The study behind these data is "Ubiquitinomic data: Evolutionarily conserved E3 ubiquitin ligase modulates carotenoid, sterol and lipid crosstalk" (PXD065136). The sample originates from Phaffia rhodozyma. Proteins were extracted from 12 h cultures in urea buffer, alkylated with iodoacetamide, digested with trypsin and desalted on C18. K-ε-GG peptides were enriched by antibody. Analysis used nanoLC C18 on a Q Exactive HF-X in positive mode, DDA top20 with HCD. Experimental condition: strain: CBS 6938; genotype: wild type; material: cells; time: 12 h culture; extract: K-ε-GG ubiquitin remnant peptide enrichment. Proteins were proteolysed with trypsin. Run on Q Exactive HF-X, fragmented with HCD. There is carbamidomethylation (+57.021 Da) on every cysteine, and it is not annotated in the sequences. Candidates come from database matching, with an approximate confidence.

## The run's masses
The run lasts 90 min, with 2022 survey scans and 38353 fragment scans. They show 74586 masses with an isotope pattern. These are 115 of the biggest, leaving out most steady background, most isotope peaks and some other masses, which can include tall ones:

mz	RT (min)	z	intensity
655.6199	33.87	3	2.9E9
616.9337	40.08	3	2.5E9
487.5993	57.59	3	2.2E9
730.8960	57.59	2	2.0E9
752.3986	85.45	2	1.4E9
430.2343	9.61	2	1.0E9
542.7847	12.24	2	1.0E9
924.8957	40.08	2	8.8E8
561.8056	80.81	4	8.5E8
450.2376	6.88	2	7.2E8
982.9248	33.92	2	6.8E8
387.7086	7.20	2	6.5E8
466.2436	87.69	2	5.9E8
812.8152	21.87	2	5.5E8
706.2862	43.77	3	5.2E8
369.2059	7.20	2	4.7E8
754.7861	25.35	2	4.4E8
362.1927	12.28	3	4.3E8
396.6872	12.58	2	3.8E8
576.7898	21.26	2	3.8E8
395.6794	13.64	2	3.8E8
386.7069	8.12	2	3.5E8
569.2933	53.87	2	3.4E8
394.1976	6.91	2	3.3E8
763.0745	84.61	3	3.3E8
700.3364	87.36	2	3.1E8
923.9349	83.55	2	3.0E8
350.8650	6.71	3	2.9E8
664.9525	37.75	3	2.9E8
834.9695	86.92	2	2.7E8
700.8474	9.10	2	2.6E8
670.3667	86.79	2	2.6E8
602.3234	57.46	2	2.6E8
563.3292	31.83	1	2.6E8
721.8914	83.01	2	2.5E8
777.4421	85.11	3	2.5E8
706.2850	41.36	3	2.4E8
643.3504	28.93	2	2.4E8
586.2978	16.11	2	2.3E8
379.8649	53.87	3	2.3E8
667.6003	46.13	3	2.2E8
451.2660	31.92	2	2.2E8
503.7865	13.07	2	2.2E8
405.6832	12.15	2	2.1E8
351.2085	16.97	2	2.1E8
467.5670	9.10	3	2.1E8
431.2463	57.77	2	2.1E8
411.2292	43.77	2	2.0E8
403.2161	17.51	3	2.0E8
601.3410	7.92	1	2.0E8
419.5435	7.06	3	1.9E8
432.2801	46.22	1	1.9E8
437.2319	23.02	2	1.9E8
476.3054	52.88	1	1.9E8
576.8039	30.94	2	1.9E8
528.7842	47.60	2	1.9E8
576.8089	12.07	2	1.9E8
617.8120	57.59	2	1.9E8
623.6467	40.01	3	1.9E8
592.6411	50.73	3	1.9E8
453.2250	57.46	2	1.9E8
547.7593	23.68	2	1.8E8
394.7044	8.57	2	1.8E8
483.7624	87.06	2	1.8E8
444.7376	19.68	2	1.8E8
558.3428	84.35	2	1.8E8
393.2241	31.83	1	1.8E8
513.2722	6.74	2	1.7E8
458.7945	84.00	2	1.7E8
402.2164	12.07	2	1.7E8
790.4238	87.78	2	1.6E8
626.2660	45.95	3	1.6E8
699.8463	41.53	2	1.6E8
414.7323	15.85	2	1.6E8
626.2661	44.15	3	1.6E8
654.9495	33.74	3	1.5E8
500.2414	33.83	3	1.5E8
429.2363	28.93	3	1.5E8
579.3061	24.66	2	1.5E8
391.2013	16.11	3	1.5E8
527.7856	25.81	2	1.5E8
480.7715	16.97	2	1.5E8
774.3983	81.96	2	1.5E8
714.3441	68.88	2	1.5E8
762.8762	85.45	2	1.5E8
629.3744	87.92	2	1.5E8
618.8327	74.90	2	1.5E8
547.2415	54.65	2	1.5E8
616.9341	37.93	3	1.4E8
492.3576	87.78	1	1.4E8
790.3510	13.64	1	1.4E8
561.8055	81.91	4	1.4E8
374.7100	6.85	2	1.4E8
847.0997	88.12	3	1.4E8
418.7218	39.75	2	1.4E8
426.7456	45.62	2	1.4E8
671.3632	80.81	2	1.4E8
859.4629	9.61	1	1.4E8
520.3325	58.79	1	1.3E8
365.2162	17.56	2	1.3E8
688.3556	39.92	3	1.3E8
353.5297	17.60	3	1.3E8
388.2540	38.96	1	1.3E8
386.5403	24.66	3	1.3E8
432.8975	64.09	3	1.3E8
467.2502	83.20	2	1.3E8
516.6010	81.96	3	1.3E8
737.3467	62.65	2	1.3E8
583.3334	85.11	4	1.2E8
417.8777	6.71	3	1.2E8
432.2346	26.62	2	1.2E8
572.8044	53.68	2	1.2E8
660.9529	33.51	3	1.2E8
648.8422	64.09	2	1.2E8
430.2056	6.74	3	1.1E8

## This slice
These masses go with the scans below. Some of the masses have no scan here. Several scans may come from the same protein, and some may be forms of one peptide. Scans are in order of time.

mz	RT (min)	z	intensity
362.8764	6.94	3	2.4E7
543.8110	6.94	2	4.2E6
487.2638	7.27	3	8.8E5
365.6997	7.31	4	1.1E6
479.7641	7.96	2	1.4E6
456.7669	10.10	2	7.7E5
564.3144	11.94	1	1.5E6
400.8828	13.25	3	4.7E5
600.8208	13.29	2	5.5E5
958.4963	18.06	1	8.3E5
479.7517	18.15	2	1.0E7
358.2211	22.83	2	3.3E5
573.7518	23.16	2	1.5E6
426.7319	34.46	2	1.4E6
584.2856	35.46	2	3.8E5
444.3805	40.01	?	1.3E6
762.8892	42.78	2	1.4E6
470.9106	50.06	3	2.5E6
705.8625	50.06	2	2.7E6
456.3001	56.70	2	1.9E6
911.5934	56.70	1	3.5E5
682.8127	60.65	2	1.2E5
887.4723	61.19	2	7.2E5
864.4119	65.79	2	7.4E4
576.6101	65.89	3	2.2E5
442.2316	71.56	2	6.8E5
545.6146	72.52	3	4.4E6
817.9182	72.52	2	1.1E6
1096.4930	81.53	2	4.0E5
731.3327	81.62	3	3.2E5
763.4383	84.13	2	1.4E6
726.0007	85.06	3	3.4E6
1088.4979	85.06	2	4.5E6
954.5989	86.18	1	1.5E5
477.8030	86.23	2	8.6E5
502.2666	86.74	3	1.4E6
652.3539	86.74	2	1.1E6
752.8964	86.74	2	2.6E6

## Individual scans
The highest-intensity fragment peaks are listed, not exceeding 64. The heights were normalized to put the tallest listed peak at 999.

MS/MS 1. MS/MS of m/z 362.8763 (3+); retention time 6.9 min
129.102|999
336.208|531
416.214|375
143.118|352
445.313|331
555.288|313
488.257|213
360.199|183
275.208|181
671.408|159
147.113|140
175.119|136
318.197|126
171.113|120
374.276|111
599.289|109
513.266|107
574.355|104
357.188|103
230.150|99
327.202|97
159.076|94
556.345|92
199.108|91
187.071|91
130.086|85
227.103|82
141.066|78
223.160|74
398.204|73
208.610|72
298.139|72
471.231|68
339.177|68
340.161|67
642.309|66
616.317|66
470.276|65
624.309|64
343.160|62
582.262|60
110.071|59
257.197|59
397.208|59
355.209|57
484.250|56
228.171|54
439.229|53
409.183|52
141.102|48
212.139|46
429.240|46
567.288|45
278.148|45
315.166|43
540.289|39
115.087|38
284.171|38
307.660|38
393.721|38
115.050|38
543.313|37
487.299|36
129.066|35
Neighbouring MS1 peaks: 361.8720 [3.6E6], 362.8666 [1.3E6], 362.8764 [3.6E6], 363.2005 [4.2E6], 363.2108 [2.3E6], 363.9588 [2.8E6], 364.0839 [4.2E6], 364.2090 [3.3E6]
Proposed peptide: TKADPEAVKK, 99%
Source protein: Phosphoglycerate kinase (A0A0F7SEK8, Phaffia rhodozyma)
Marked peaks:
129.102  y1-H2O
130.086  y1-NH3
147.113  y1
208.610  b4²⁺
212.139  b2-H2O
223.160  y4²⁺
230.150  b2
257.197  y2-H2O
275.208  y2
298.139  int. PEA
315.166  int. KAD
327.202  y6-H2O²⁺
336.208  y6²⁺
374.276  y3
393.721  y7²⁺
397.208  int. PEAV
398.204  b4-H2O
416.214  b4
429.240  y8²⁺
445.313  y4
513.266  b5
556.345  y5-H2O
574.355  y5
642.309  b6
671.408  y6

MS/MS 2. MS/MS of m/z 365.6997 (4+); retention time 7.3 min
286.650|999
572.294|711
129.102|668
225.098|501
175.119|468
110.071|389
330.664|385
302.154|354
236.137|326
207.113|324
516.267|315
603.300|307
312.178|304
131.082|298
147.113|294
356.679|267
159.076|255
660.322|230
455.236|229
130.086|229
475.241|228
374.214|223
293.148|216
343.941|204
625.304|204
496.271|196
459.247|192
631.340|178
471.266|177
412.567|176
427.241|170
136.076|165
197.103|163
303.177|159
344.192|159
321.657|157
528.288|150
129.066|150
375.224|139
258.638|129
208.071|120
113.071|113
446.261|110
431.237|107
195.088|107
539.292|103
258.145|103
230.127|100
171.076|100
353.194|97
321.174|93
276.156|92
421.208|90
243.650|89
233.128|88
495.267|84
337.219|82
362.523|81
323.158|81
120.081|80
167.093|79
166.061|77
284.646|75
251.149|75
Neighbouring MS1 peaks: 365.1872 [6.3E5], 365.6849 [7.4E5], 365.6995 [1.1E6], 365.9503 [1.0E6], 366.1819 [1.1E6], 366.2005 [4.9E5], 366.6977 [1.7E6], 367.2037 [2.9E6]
Proposed peptide: SHLGRPDGHKVEK, 90%
Source protein: Phosphoglycerate kinase (A0A0F7SEK8, Phaffia rhodozyma)
Marked peaks:
110.071  H immonium
129.102  y1-H2O
130.086  y1-NH3
147.113  y1
197.103  a2
225.098  b2
243.650  y4-NH3²⁺
258.145  y2-H2O
276.156  y2
312.178  y5-NH3²⁺
343.941  y12⁴⁺
344.192  y12⁴⁺ isotope
362.523  b10³⁺
375.224  y3
412.567  y11³⁺

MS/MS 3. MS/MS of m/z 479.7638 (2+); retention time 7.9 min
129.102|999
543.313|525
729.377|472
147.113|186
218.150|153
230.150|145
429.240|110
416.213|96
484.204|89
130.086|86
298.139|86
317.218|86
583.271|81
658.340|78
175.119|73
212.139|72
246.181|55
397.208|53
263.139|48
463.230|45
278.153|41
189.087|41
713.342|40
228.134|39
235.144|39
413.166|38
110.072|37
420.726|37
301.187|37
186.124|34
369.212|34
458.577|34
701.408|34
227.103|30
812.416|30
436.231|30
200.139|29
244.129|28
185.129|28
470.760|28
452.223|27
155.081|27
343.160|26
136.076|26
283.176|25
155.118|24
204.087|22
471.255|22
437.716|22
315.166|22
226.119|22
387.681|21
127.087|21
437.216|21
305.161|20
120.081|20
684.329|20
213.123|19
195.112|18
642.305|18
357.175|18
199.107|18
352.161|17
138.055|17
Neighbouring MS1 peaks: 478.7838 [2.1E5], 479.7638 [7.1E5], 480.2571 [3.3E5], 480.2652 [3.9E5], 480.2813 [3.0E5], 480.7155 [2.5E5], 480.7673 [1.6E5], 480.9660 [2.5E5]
Against scan 1, this peptide measures about 128.09 Da lighter. Shared peaks include that scan's b2, b4, b6 and y1. Moved by the same mass: scan 1's y3 to 246.181 (y2 here), y4 to 317.218 (y3 here), y6 to 543.313 (y5 here).
Proposed peptide: TKADPEAVK, 99%
Source protein: Phosphoglycerate kinase (A0A0F7SEK8, Phaffia rhodozyma)
Marked peaks:
129.102  y1-H2O
130.086  y1-NH3
147.113  y1
199.107  int. PE-CO
200.139  int. KA
212.139  b2-H2O
213.123  b2-NH3
227.103  int. PE
230.150  b2
246.181  y2
283.176  b3-H2O
298.139  int. PEA
301.187  b3
315.166  int. KAD
317.218  y3
357.175  b7²⁺
397.208  int. PEAV
413.166  int. ADPE
416.213  b4
420.726  y8-NH3²⁺
429.240  y8²⁺
470.760  p-H2O²⁺
543.313  y5
642.305  b6
658.340  y6
713.342  b7
729.377  y7
812.416  b8

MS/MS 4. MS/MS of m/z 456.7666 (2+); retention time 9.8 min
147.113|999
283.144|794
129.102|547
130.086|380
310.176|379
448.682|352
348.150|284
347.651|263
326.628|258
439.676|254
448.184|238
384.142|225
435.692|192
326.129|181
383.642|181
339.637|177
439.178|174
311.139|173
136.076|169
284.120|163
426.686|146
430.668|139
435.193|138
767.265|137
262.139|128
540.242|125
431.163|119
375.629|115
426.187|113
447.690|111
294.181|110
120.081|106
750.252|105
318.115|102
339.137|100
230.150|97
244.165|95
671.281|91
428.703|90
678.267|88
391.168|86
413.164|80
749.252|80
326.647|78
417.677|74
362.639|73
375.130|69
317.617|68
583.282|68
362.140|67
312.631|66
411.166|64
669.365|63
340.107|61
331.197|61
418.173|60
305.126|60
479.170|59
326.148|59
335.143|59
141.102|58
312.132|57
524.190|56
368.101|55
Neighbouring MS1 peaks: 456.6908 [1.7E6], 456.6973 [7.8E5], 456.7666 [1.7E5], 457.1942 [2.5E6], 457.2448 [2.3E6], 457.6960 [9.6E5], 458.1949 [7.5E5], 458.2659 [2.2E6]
Proposed peptide: unknown

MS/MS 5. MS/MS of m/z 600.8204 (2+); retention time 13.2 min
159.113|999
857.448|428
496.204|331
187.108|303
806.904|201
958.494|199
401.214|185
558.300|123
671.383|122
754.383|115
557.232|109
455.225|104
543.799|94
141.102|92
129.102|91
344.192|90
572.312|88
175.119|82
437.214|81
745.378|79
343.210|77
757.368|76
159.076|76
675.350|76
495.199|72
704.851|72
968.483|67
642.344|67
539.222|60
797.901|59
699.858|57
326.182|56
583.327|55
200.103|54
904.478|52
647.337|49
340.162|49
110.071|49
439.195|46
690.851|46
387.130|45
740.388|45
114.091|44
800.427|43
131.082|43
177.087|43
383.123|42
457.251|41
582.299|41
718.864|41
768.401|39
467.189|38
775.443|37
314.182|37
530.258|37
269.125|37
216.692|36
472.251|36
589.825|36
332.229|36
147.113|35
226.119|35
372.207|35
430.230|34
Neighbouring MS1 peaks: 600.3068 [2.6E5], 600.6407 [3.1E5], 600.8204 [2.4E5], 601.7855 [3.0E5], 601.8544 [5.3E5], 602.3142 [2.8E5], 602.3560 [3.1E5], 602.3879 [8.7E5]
Proposed peptide: K[GG]TGEITNPAR, 99%
Source protein: Phosphoglycerate kinase (A0A0F7SEK8, Phaffia rhodozyma)
Marked peaks:
175.119  y1
326.182  b2-H2O
343.210  y3
344.192  b2
401.214  b3
457.251  y4
530.258  b4
558.300  y5
671.383  y6
800.427  y7
857.448  y8
958.494  y9

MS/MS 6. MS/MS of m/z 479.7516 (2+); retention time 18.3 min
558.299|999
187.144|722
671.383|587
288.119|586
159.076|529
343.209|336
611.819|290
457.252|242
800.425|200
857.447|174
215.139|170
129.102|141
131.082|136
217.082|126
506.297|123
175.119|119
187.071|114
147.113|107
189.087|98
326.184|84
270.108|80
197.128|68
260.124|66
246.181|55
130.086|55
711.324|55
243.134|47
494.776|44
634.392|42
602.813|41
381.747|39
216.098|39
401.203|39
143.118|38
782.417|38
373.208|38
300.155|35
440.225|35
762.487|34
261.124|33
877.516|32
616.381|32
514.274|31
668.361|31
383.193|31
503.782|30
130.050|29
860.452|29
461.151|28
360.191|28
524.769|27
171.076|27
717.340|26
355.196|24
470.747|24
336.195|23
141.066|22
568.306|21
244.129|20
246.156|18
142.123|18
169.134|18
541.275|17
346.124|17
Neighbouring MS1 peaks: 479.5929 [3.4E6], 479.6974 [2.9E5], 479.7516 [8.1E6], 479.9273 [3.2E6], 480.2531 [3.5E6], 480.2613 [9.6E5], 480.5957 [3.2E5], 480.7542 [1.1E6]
Against scan 5, this peptide measures about 242.14 Da lighter. The peaks in common include scan 5's y1, y3, y4, y5, y6, y7 and y8. Shifted by that mass: that scan's b3 to 159.076 (b2 here), b4 to 288.119 (b3 here).
Proposed peptide: TGEITNPAR, 99%
Source protein: Phosphoglycerate kinase (A0A0F7SEK8, Phaffia rhodozyma)
Marked peaks:
131.082  a2
141.066  b2-H2O
159.076  b2
175.119  y1
187.071  int. GE
216.098  int. TN
243.134  int. EI
246.156  y2
260.124  a3
270.108  b3-H2O
288.119  b3
300.155  int. GEI
326.184  y3-NH3
336.195  y6²⁺
343.209  y3
373.208  a4
383.193  b4-H2O
401.203  b4
440.225  y4-NH3
457.252  y4
470.747  p-H2O²⁺
541.275  y5-NH3
558.299  y5
671.383  y6
782.417  y7-H2O
800.425  y7
857.447  y8
Probable second peptide in the scan: TLSEEDKKPYVK/3 at m/z 479.59, with y1 147.113, b2 215.139, y2 246.181, y4 506.297, y5 634.392, y6 762.487, y7 877.516

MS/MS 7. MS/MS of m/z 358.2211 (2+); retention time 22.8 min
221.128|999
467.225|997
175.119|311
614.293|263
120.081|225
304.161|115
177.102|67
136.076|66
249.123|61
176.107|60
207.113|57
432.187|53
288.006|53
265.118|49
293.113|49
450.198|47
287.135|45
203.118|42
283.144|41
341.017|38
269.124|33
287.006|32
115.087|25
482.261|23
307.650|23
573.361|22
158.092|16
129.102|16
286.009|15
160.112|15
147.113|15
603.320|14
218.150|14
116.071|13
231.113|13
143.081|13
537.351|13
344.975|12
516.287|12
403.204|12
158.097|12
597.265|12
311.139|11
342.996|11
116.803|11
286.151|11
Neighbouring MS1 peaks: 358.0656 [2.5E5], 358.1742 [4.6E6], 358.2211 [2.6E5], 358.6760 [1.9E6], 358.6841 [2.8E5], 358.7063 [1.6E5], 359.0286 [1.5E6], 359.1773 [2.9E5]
Proposed peptide: AAALLEK, 75%
Source protein: Phosphoglycerate kinase (A0A0F7SEK8, Phaffia rhodozyma), if the peptide is right
Marked peaks:
115.087  a2
129.102  y1-H2O
143.081  b2
147.113  y1
573.361  y5

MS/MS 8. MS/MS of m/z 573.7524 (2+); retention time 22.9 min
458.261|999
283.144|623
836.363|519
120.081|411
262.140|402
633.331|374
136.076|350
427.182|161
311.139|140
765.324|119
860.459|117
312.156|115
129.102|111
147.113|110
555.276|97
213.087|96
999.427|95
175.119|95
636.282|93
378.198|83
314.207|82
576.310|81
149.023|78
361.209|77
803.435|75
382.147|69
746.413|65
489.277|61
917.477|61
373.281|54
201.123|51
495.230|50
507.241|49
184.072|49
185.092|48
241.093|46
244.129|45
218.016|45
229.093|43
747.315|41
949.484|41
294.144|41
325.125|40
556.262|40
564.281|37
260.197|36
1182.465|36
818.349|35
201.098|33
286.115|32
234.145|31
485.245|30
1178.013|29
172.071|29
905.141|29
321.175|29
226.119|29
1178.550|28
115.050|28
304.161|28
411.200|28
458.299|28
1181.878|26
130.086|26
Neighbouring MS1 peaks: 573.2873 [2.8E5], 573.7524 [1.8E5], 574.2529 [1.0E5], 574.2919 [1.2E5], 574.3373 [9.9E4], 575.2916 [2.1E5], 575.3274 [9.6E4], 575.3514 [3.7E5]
Proposed peptide: FYAEEEGSSK, 99%
Source protein: Phosphoglycerate kinase (A0A0F7SEK8, Phaffia rhodozyma)
Marked peaks:
120.081  F immonium
129.102  y1-H2O
130.086  y1-NH3
136.076  Y immonium
147.113  y1
234.145  y2
283.144  a2
311.139  b2
321.175  y3
378.198  y4
507.241  y5
636.282  y6
747.315  y7-H2O
765.324  y7
818.349  y8-H2O
836.363  y8
999.427  y9

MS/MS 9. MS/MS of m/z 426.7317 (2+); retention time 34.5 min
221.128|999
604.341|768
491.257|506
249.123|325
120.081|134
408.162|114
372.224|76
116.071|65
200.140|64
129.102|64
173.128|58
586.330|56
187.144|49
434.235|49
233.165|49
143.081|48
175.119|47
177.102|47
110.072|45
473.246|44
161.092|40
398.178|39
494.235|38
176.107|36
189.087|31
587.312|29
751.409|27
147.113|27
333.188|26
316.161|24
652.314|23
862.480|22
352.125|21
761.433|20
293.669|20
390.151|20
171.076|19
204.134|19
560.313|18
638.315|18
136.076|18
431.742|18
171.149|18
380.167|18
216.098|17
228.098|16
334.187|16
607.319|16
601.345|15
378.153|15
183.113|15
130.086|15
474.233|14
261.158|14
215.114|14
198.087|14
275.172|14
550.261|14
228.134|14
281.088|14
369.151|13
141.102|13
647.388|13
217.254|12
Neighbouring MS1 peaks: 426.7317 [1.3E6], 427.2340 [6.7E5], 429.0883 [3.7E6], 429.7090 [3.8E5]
Proposed peptide: TFLGTTGR, 99%
Source protein: Predicted cell surface protein homologous to bacterial outer membrane proteins (A0A0F7SNX7, Phaffia rhodozyma)
Marked peaks:
120.081  F immonium
175.119  y1
215.114  y2-NH3
221.128  a2
233.165  int. FL-CO
249.123  b2
261.158  int. FL
293.669  y6-H2O²⁺
316.161  y3-NH3
333.188  y3
434.235  y4
473.246  y5-H2O
474.233  y5-NH3
491.257  y5
586.330  y6-H2O
587.312  y6-NH3
604.341  y6
751.409  y7
Probable second peptide in the scan: STNLTNFKPAGK/3 at m/z 426.57, with y1 147.113, b2 189.087, y2 204.134, y3 275.172, y4 372.224, y6 647.388, y7 761.433, y8 862.480

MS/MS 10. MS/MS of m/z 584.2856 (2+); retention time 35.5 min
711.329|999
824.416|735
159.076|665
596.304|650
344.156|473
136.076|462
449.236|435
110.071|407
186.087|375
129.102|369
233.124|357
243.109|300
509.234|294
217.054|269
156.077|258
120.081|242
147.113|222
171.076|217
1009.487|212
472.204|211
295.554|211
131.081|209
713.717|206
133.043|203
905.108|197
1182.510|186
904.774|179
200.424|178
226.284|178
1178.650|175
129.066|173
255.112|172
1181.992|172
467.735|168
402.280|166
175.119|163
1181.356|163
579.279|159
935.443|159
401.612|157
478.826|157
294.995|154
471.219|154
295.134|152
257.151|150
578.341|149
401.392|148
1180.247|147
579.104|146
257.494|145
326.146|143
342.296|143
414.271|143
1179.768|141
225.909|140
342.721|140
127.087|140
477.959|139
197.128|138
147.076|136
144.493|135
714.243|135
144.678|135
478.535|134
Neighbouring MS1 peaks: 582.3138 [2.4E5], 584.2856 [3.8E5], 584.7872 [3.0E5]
Proposed peptide: TGGQIDFGSSAK, 99%
Source protein: DASH complex subunit ASK1 (A0A0F7SYN2, Phaffia rhodozyma)
Marked peaks:
120.081  F immonium
129.102  y1-H2O
131.081  a2
147.113  y1
159.076  b2
243.109  int. GGQ
326.146  b4-H2O
344.156  b4
449.236  y5
467.735  y9-H2O²⁺
579.279  y6-NH3
596.304  y6
711.329  y7
824.416  y8
935.443  y9-NH3
1009.487  y10

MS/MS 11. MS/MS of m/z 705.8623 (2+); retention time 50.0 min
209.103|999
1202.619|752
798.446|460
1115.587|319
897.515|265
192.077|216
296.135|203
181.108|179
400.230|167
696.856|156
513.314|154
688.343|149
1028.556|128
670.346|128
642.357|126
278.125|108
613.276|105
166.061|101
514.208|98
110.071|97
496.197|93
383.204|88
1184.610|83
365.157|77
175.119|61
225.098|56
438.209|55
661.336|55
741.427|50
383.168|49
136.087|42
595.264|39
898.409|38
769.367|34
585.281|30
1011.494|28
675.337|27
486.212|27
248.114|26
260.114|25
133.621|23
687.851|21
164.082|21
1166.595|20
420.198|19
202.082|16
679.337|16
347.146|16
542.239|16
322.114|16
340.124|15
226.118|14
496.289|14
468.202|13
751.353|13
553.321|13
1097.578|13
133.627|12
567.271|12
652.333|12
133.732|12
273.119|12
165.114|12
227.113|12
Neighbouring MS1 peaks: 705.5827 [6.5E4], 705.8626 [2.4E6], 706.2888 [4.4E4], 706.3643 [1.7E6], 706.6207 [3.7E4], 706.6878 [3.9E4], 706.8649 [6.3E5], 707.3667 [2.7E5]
Proposed peptide: AHSSMVGVELPQR, 99%
Source protein: Phosphoglycerate kinase (A0A0F7SEK8, Phaffia rhodozyma)
Marked peaks:
110.071  H immonium
175.119  y1
181.108  a2
209.103  b2
225.098  int. HS
226.118  int. PQ
278.125  b3-H2O
296.135  b3
365.157  b4-H2O
383.168  b4
383.204  y3-NH3
400.230  y3
486.212  a5
496.197  b5-H2O
496.289  y4-NH3
513.314  y4
514.208  b5
585.281  a6
595.264  b6-H2O
613.276  b6
642.357  y5
661.336  y12-H2O²⁺
670.346  y12²⁺
696.856  p-H2O²⁺
741.427  y6
751.353  b8-H2O
769.367  b8
798.446  y7
897.515  y8
898.409  b9
1011.494  b10
1028.556  y9
1097.578  y10-H2O
1115.587  y10
1184.610  y11-H2O
1202.619  y11

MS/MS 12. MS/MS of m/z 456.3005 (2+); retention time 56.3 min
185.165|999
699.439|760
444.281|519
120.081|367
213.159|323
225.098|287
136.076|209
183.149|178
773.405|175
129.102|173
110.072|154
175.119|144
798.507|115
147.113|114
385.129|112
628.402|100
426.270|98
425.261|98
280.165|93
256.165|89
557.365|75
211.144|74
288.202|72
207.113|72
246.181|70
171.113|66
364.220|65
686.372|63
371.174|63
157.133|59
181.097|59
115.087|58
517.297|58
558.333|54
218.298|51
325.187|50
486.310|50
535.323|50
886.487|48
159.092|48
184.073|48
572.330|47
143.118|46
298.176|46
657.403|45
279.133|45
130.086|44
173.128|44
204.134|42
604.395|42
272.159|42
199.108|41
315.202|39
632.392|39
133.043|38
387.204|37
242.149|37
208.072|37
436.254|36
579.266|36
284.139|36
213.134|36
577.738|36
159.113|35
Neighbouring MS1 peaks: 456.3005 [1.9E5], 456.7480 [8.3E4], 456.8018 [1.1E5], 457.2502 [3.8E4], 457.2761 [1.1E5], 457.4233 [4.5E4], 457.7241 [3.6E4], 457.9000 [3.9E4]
Proposed peptide: IVAALPTVK, 99%
Source protein: Phosphoglycerate kinase (A0A0F7SEK8, Phaffia rhodozyma)
Marked peaks:
129.102  y1-H2O
130.086  y1-NH3
143.118  int. VA-CO
147.113  y1
171.113  int. VA
181.097  int. PT-H2O
183.149  int. LP-CO
185.165  a2
199.108  int. PT
211.144  int. LP
213.159  b2
242.149  int. VAA
246.181  y2
256.165  int. AAL
280.165  int. PTV-H2O
298.176  int. PTV
426.270  y4-H2O
444.281  y4
557.365  y5
628.402  y6
699.439  y7
798.507  y8

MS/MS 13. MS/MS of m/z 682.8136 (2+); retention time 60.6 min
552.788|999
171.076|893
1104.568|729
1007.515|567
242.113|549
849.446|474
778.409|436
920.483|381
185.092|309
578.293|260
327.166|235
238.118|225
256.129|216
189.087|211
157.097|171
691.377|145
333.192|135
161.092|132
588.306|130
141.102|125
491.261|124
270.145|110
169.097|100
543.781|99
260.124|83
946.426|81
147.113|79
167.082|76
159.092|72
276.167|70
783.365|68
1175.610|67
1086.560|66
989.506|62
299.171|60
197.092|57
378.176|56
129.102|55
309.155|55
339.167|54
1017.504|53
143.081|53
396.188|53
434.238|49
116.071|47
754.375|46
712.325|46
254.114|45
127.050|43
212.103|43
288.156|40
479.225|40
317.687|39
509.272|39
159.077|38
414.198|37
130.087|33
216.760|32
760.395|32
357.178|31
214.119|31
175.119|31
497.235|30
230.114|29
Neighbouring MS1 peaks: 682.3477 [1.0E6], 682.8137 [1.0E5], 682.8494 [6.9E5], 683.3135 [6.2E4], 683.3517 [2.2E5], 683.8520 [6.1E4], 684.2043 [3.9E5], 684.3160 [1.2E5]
Proposed peptide: SSLMYAYASDTR, 90%
Source protein: Predicted cell surface protein homologous to bacterial outer membrane proteins (A0A0F7SNX7, Phaffia rhodozyma)
Marked peaks:
175.119  y1
270.145  b3-H2O
276.167  y2
288.156  b3
712.325  y6
783.365  y7
946.426  y8
Probable second peptide in the scan: TSAPSAASLSGTWK/2 at m/z 682.35, with y1 147.113, b2 189.087, b3 260.124, y2 333.192, b4 357.178, y3 434.238, y4 491.261, y5 578.293, y6 691.377, y7 778.409, y8 849.446, y9 920.483, y10 1007.515, y11 1104.568, y12 1175.610

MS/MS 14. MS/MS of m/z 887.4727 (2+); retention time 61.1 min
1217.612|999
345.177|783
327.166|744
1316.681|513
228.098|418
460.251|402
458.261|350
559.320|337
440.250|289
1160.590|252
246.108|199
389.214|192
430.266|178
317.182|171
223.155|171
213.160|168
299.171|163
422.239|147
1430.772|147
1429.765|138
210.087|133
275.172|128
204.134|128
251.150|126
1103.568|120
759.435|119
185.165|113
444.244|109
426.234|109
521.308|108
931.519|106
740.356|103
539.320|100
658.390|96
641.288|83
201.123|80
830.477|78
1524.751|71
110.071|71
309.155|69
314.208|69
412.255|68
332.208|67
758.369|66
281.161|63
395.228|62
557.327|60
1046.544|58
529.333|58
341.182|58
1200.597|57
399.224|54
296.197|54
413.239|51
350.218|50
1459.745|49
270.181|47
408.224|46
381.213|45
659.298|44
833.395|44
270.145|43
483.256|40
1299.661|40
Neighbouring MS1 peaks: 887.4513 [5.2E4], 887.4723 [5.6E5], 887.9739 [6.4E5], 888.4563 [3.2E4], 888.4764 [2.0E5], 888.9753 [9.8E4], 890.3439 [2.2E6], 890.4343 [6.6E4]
Proposed peptide: GSTVIVGGGDTATVVANAGK, 99%
Source protein: Phosphoglycerate kinase (A0A0F7SEK8, Phaffia rhodozyma)
Marked peaks:
185.165  int. VI-CO
201.123  int. TV
204.134  y2
213.160  int. VI
228.098  b3-H2O
246.108  b3
270.181  int. IVG
275.172  y3
296.197  int. TVI-H2O
314.208  int. TVI
317.182  a4
327.166  b4-H2O
345.177  b4
389.214  y4
430.266  a5
440.250  b5-H2O
458.261  b5
460.251  y5
529.333  a6
539.320  b6-H2O
557.327  b6
559.320  y6
658.390  y7
759.435  y8
830.477  y9
931.519  y10
1046.544  y11
1103.568  y12
1160.590  y13
1217.612  y14
1299.661  y15-NH3
1316.681  y15
1429.765  y16
1430.772  y16 isotope

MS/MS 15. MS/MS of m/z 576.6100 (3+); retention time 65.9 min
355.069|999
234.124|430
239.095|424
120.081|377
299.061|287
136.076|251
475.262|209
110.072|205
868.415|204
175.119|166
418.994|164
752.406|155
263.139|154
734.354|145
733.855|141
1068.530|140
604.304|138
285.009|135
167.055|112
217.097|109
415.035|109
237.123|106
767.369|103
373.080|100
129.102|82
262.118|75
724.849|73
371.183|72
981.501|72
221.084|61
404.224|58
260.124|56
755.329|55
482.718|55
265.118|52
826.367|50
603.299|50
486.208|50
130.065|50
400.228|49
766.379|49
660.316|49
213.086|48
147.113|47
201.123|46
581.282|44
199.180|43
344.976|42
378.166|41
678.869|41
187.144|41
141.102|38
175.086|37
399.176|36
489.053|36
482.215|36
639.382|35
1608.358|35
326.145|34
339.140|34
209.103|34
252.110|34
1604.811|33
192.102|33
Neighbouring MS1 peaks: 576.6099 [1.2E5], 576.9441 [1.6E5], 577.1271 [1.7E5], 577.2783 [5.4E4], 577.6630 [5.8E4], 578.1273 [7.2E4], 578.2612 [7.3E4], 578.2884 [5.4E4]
Proposed peptide: NFFGGHSITYEATQR, 99%
Source protein: Predicted cell surface protein homologous to bacterial outer membrane proteins (A0A0F7SNX7, Phaffia rhodozyma)
Marked peaks:
110.072  H immonium
120.081  F immonium
136.076  Y immonium
175.119  y1
234.124  a2
252.110  int. GGH
262.118  b2
339.140  int. GGHS
399.176  int. FGGH
404.224  y3
475.262  y4
603.299  y10²⁺
604.304  y5
660.316  y12²⁺
724.849  y13-H2O²⁺
733.855  y13²⁺
734.354  y13²⁺ isotope
767.369  y6
868.415  y7
981.501  y8
1068.530  y9

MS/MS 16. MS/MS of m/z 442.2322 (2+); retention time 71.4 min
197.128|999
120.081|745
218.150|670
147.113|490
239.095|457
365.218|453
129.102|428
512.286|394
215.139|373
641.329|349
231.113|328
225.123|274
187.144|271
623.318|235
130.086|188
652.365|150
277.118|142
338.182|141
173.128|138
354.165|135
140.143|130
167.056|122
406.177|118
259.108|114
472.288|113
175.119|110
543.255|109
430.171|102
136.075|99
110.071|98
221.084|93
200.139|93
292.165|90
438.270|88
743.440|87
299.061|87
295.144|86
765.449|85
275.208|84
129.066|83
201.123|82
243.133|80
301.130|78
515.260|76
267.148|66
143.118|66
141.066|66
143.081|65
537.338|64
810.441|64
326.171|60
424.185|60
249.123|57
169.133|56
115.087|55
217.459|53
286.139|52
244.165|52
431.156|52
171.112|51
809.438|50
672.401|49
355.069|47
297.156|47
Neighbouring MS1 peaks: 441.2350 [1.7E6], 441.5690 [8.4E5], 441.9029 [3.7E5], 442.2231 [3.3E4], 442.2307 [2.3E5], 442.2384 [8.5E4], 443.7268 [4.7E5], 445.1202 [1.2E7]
Proposed peptide: ELEFFAK, 99%
Source protein: Phosphoglycerate kinase (A0A0F7SEK8, Phaffia rhodozyma)
Marked peaks:
120.081  F immonium
129.102  y1-H2O
130.086  y1-NH3
147.113  y1
200.139  y2-H2O
201.123  y2-NH3
215.139  a2
218.150  y2
225.123  b2-H2O
243.133  b2
249.123  int. EF-CO
259.108  int. EF-H2O
267.148  int. FF-CO
277.118  int. EF
295.144  int. FF
354.165  b3-H2O
365.218  y3
406.177  int. EFF-H2O
424.185  int. EFF
512.286  y4
623.318  y5-H2O
641.329  y5

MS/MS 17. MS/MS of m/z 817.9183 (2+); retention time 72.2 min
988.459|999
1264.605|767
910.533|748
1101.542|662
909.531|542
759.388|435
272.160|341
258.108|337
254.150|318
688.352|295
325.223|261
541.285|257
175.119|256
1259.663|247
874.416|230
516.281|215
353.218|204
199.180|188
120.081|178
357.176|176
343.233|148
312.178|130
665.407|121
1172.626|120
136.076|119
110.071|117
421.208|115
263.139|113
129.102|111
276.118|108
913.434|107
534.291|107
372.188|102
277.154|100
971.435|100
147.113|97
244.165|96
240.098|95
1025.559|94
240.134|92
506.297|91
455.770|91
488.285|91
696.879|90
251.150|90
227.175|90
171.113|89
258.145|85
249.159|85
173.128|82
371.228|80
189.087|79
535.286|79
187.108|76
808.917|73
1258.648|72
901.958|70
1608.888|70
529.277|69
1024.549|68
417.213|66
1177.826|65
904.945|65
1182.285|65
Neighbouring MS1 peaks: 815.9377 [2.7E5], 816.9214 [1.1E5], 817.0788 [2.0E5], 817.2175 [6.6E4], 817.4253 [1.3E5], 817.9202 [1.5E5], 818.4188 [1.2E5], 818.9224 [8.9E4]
Proposed peptide: LGTVYINDAFGTAHR, 99%
Source protein: Phosphoglycerate kinase (A0A0F7SEK8, Phaffia rhodozyma)
Marked peaks:
110.071  H immonium
120.081  F immonium
136.076  Y immonium
171.113  b2
175.119  y1
240.134  int. GTV-H2O
244.165  a3
249.159  int. YI-CO
254.150  b3-H2O
258.145  int. GTV
263.139  int. VY
272.160  b3
277.154  int. YI
312.178  y2
343.233  a4
353.218  b4-H2O
371.228  b4
421.208  int. GTVY
506.297  a5
516.281  b5-H2O
534.291  b5
541.285  y5
688.352  y6
759.388  y7
808.917  p-H2O²⁺
874.416  y8
971.435  y9-NH3
988.459  y9
1101.542  y10
1264.605  y11

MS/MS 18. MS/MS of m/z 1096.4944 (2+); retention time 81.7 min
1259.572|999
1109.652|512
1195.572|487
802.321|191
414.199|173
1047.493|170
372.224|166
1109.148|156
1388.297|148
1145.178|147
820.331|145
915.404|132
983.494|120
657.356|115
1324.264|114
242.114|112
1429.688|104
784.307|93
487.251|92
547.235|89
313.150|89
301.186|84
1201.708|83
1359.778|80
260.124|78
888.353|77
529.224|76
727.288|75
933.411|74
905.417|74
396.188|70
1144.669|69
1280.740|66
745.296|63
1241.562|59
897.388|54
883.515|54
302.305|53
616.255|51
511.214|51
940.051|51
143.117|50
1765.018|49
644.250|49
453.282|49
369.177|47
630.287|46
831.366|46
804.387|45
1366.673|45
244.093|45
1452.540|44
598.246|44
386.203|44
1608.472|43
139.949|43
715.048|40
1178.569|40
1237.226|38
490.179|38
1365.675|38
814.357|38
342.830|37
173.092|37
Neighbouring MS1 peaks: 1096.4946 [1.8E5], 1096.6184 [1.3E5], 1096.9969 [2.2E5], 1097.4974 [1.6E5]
Proposed peptide: TGTATDSEGIPDGWM[Oxidation]GLDAGPK, 99%
Source protein: Phosphoglycerate kinase (A0A0F7SEK8, Phaffia rhodozyma)
Marked peaks:
173.092  int. TA
242.114  b3-H2O
244.093  int. DAG
260.124  b3
301.186  y3
313.150  b4-H2O
372.224  y4
414.199  b5-H2O
487.251  y5
529.224  b6-H2O
547.235  b6
616.255  b7-H2O
630.287  y12²⁺
657.356  y7
745.296  b8-H2O
802.321  b9-H2O
804.387  y8
820.331  b9
905.417  a10
915.404  b10-H2O
933.411  b10
983.494  y10-CH4SO
1047.493  y10
1195.572  y12-CH4SO
1241.562  y12-H2O
1259.572  y12
1365.675  y14-CH4SO
1366.673  y14-CH4SO isotope
1429.688  y14

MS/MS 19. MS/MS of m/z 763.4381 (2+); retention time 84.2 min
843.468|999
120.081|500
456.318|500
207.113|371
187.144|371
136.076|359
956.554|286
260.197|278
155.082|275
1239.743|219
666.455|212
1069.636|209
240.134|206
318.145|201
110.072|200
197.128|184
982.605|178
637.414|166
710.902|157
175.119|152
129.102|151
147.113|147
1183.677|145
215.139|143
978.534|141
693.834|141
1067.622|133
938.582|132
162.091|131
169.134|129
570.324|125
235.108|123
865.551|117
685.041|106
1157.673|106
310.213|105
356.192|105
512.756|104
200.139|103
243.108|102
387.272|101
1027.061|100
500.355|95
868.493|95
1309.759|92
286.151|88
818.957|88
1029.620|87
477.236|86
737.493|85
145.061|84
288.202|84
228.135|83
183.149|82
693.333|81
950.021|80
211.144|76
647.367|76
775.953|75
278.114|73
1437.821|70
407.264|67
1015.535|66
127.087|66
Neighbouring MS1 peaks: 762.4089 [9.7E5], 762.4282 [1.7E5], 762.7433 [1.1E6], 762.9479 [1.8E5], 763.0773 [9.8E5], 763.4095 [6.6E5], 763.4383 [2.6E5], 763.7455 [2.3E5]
Proposed peptide: TLQNLLPNASLSVR, 90%
Source protein: Predicted cell surface protein homologous to bacterial outer membrane proteins (A0A0F7SNX7, Phaffia rhodozyma)
Marked peaks:
175.119  y1
187.144  a2
197.128  b2-H2O
215.139  b2
356.192  int. LQN
570.324  b5
647.367  y12-H2O²⁺
843.468  y8
956.554  y9
1069.636  y10
1183.677  y11

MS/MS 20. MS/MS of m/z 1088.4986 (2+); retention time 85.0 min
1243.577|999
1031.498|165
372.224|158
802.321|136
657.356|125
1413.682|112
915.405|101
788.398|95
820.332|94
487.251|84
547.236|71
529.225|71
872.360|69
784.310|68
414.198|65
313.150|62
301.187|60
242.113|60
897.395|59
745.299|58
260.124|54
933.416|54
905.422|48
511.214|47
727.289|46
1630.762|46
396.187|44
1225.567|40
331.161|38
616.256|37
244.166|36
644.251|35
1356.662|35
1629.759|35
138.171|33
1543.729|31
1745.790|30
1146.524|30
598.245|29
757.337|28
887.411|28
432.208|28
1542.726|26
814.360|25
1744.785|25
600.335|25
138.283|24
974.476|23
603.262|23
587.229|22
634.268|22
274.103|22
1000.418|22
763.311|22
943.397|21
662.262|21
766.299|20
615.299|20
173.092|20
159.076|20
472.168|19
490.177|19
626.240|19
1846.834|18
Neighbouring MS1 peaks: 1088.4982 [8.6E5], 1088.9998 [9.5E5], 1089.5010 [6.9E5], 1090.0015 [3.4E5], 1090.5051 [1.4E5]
Against scan 18, this peptide measures about 15.99 Da lighter. The peaks in common include scan 18's b3, b6, b9, b10, y3, y4, y5 and y7. Moved by the same mass: that scan's y8 to 788.398, y10 to 1031.498, y12 to 1243.577, y14 to 1413.682.
Proposed peptide: TGTATDSEGIPDGWMGLDAGPK, 99%
Source protein: Phosphoglycerate kinase (A0A0F7SEK8, Phaffia rhodozyma)
Marked peaks:
159.076  b2
173.092  int. TA
242.113  b3-H2O
244.166  y2
260.124  b3
274.103  int. SEG
301.187  y3
313.150  b4-H2O
331.161  b4
372.224  y4
414.198  b5-H2O
432.208  b5
487.251  y5
490.177  int. DGWM
529.225  b6-H2O
547.236  b6
587.229  int. PDGWM
600.335  y6
616.256  b7-H2O
634.268  b7
644.251  int. PDGWMG
657.356  y7
745.299  b8-H2O
763.311  b8
788.398  y8
802.321  b9-H2O
820.332  b9
905.422  a10
915.405  b10-H2O
933.416  b10
974.476  y9
1031.498  y10
1146.524  y11
1225.567  y12-H2O
1243.577  y12
1356.662  y13
1413.682  y14
1542.726  y15
1543.729  y15 isotope
1629.759  y16
1630.762  y16 isotope
1744.785  y17
1745.790  y17 isotope

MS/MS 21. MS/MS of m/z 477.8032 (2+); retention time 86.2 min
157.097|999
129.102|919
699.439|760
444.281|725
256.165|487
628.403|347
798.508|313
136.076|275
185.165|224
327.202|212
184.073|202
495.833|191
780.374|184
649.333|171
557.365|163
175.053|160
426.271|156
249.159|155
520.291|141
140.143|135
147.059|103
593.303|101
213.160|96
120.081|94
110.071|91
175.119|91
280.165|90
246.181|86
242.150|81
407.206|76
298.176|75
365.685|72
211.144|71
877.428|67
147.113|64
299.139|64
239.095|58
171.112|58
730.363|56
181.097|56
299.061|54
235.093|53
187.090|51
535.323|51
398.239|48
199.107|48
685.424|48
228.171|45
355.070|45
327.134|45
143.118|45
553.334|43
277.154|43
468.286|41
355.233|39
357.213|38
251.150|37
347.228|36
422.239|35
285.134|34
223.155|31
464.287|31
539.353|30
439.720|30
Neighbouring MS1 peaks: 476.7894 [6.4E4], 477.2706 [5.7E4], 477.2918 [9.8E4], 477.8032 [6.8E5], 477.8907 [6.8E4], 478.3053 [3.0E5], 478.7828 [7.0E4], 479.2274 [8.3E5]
Against scan 12, the neutral mass is about 43.01 Da heavier. Shared peaks include that scan's y1, y2, y4, y5, y6, y7 and y8. Moved by the same mass: scan 12's b2 to 256.165.
Proposed peptide: [Carbamyl]-IVAALPTVK, 90%
Source protein: Phosphoglycerate kinase (A0A0F7SEK8, Phaffia rhodozyma)
Marked peaks:
129.102  a1
143.118  int. VA-CO
147.113  y1
157.097  b1
171.112  int. VA
181.097  int. PT-H2O
199.107  int. PT
211.144  int. LP
228.171  a2
242.150  int. VAA
246.181  y2
256.165  b2
280.165  int. PTV-H2O
298.176  int. PTV
327.202  b3
347.228  y3
355.233  int. VAAL
398.239  b4
426.271  y4-H2O
444.281  y4
539.353  y5-H2O
557.365  y5
628.403  y6
699.439  y7
798.508  y8

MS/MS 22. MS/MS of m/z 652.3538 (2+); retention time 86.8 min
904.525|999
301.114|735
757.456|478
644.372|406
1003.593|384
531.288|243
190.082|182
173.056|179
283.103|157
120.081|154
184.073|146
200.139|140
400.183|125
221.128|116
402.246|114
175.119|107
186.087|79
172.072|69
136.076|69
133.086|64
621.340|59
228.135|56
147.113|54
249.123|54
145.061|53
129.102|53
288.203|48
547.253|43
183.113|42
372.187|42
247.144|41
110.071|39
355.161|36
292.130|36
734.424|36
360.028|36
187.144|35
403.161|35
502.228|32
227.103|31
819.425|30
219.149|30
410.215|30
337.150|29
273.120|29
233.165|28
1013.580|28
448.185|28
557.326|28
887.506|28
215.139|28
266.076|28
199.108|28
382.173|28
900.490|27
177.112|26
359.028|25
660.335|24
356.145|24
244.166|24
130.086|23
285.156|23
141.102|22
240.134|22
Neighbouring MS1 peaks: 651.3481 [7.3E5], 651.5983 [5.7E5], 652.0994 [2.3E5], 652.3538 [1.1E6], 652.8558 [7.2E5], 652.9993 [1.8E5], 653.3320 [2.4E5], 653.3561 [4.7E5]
Proposed peptide: DGQVFLLENLR, 99%
Source protein: Phosphoglycerate kinase (A0A0F7SEK8, Phaffia rhodozyma)
Marked peaks:
120.081  F immonium
145.061  a2
173.056  b2
175.119  y1
186.087  int. GQ
200.139  int. QV-CO
219.149  int. VF-CO
228.135  int. QV
247.144  int. VF
273.120  a3
283.103  b3-H2O
285.156  int. GQV
288.203  y2
301.114  b3
372.187  a4
382.173  b4-H2O
400.183  b4
402.246  y3
531.288  y4
547.253  b5
557.326  y9-H2O²⁺
644.372  y5
660.335  b6
757.456  y6
887.506  y7-NH3
904.525  y7
1003.593  y8

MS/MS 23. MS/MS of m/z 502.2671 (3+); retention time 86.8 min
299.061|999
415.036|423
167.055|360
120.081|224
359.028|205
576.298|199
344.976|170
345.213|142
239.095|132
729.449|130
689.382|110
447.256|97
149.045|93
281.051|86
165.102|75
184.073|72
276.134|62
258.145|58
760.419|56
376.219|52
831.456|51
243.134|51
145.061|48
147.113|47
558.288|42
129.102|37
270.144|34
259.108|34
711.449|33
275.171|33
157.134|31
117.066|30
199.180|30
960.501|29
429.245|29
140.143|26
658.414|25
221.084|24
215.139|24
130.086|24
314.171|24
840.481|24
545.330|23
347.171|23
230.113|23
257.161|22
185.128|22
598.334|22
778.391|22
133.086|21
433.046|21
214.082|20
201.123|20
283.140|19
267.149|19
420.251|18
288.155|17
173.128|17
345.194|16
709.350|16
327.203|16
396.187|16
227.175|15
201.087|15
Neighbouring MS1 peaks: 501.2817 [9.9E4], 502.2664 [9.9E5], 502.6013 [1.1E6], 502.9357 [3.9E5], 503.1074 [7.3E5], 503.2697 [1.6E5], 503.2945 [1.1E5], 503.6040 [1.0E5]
Proposed peptide: GSSSLLEAAIEATQK, 99%
Source protein: Phosphoglycerate kinase (A0A0F7SEK8, Phaffia rhodozyma)
Marked peaks:
117.066  a2
129.102  y1-H2O
130.086  y1-NH3
145.061  b2
147.113  y1
214.082  b3-H2O
257.161  y2-H2O
258.145  y2-NH3
275.171  y2
345.194  y6²⁺
376.219  y3
429.245  y4-H2O
447.256  y4
558.288  y5-H2O
576.298  y5
689.382  y6
760.419  y7
831.456  y8
960.501  y9

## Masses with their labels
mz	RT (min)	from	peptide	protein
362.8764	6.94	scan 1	TKADPEAVKK	Phosphoglycerate kinase (A0A0F7SEK8)
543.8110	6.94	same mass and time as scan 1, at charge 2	TKADPEAVKK	Phosphoglycerate kinase (A0A0F7SEK8)
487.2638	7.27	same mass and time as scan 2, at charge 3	SHLGRPDGHKVEK	Phosphoglycerate kinase (A0A0F7SEK8)
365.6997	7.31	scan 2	SHLGRPDGHKVEK	Phosphoglycerate kinase (A0A0F7SEK8)
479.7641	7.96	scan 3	TKADPEAVK	Phosphoglycerate kinase (A0A0F7SEK8)
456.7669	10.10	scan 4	unknown	-
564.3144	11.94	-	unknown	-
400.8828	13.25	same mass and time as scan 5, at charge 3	K[GG]TGEITNPAR	Phosphoglycerate kinase (A0A0F7SEK8)
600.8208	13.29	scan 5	K[GG]TGEITNPAR	Phosphoglycerate kinase (A0A0F7SEK8)
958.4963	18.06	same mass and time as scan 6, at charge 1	TGEITNPAR	Phosphoglycerate kinase (A0A0F7SEK8)
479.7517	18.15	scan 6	TGEITNPAR	Phosphoglycerate kinase (A0A0F7SEK8)
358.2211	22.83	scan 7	AAALLEK (uncertain)	Phosphoglycerate kinase (A0A0F7SEK8), if the peptide is right
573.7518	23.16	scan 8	FYAEEEGSSK	Phosphoglycerate kinase (A0A0F7SEK8)
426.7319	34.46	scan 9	TFLGTTGR	Predicted cell surface protein homologous to bacterial outer membrane proteins (A0A0F7SNX7)
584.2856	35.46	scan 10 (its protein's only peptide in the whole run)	TGGQIDFGSSAK	DASH complex subunit ASK1 (A0A0F7SYN2) (rests on one peptide)
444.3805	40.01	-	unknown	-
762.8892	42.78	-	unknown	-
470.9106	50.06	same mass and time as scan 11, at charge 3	AHSSMVGVELPQR	Phosphoglycerate kinase (A0A0F7SEK8)
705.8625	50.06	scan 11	AHSSMVGVELPQR	Phosphoglycerate kinase (A0A0F7SEK8)
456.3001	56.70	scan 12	IVAALPTVK	Phosphoglycerate kinase (A0A0F7SEK8)
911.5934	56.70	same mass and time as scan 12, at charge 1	IVAALPTVK	Phosphoglycerate kinase (A0A0F7SEK8)
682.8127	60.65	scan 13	SSLMYAYASDTR	Predicted cell surface protein homologous to bacterial outer membrane proteins (A0A0F7SNX7)
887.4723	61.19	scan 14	GSTVIVGGGDTATVVANAGK	Phosphoglycerate kinase (A0A0F7SEK8)
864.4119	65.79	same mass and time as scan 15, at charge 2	NFFGGHSITYEATQR	Predicted cell surface protein homologous to bacterial outer membrane proteins (A0A0F7SNX7)
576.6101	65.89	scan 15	NFFGGHSITYEATQR	Predicted cell surface protein homologous to bacterial outer membrane proteins (A0A0F7SNX7)
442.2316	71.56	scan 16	ELEFFAK	Phosphoglycerate kinase (A0A0F7SEK8)
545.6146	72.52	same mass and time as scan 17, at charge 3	LGTVYINDAFGTAHR	Phosphoglycerate kinase (A0A0F7SEK8)
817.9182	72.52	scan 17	LGTVYINDAFGTAHR	Phosphoglycerate kinase (A0A0F7SEK8)
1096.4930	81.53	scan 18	TGTATDSEGIPDGWM[Oxidation]GLDAGPK	Phosphoglycerate kinase (A0A0F7SEK8)
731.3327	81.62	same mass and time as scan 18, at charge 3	TGTATDSEGIPDGWM[Oxidation]GLDAGPK	Phosphoglycerate kinase (A0A0F7SEK8)
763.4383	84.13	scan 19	TLQNLLPNASLSVR	Predicted cell surface protein homologous to bacterial outer membrane proteins (A0A0F7SNX7)
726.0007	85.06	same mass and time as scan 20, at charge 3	TGTATDSEGIPDGWMGLDAGPK	Phosphoglycerate kinase (A0A0F7SEK8)
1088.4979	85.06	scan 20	TGTATDSEGIPDGWMGLDAGPK	Phosphoglycerate kinase (A0A0F7SEK8)
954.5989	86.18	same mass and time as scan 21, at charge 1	[Carbamyl]-IVAALPTVK	Phosphoglycerate kinase (A0A0F7SEK8)
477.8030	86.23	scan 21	[Carbamyl]-IVAALPTVK	Phosphoglycerate kinase (A0A0F7SEK8)
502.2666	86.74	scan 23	GSSSLLEAAIEATQK	Phosphoglycerate kinase (A0A0F7SEK8)
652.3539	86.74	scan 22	DGQVFLLENLR	Phosphoglycerate kinase (A0A0F7SEK8)
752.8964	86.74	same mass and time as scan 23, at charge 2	GSSSLLEAAIEATQK	Phosphoglycerate kinase (A0A0F7SEK8)

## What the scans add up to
- Scans 1, 2, 3, 5, 6, 8, 11, 12, 14, 16, 17, 18, 20, 21, 22 and 23: 14 peptides of Phosphoglycerate kinase (A0A0F7SEK8, Phaffia rhodozyma). These scans cover residues 32-50, 64-76, 114-134, 141-150, 158-185, 194-200, 299-320 and 352-386 of its 419 residues. Scan 7 may belong here too.
- Scans 9, 13, 15 and 19: 4 peptides of Predicted cell surface protein homologous to bacterial outer membrane proteins (A0A0F7SNX7, Phaffia rhodozyma). These scans cover residues 269-297, 308-319 and 322-329 of its 515 residues.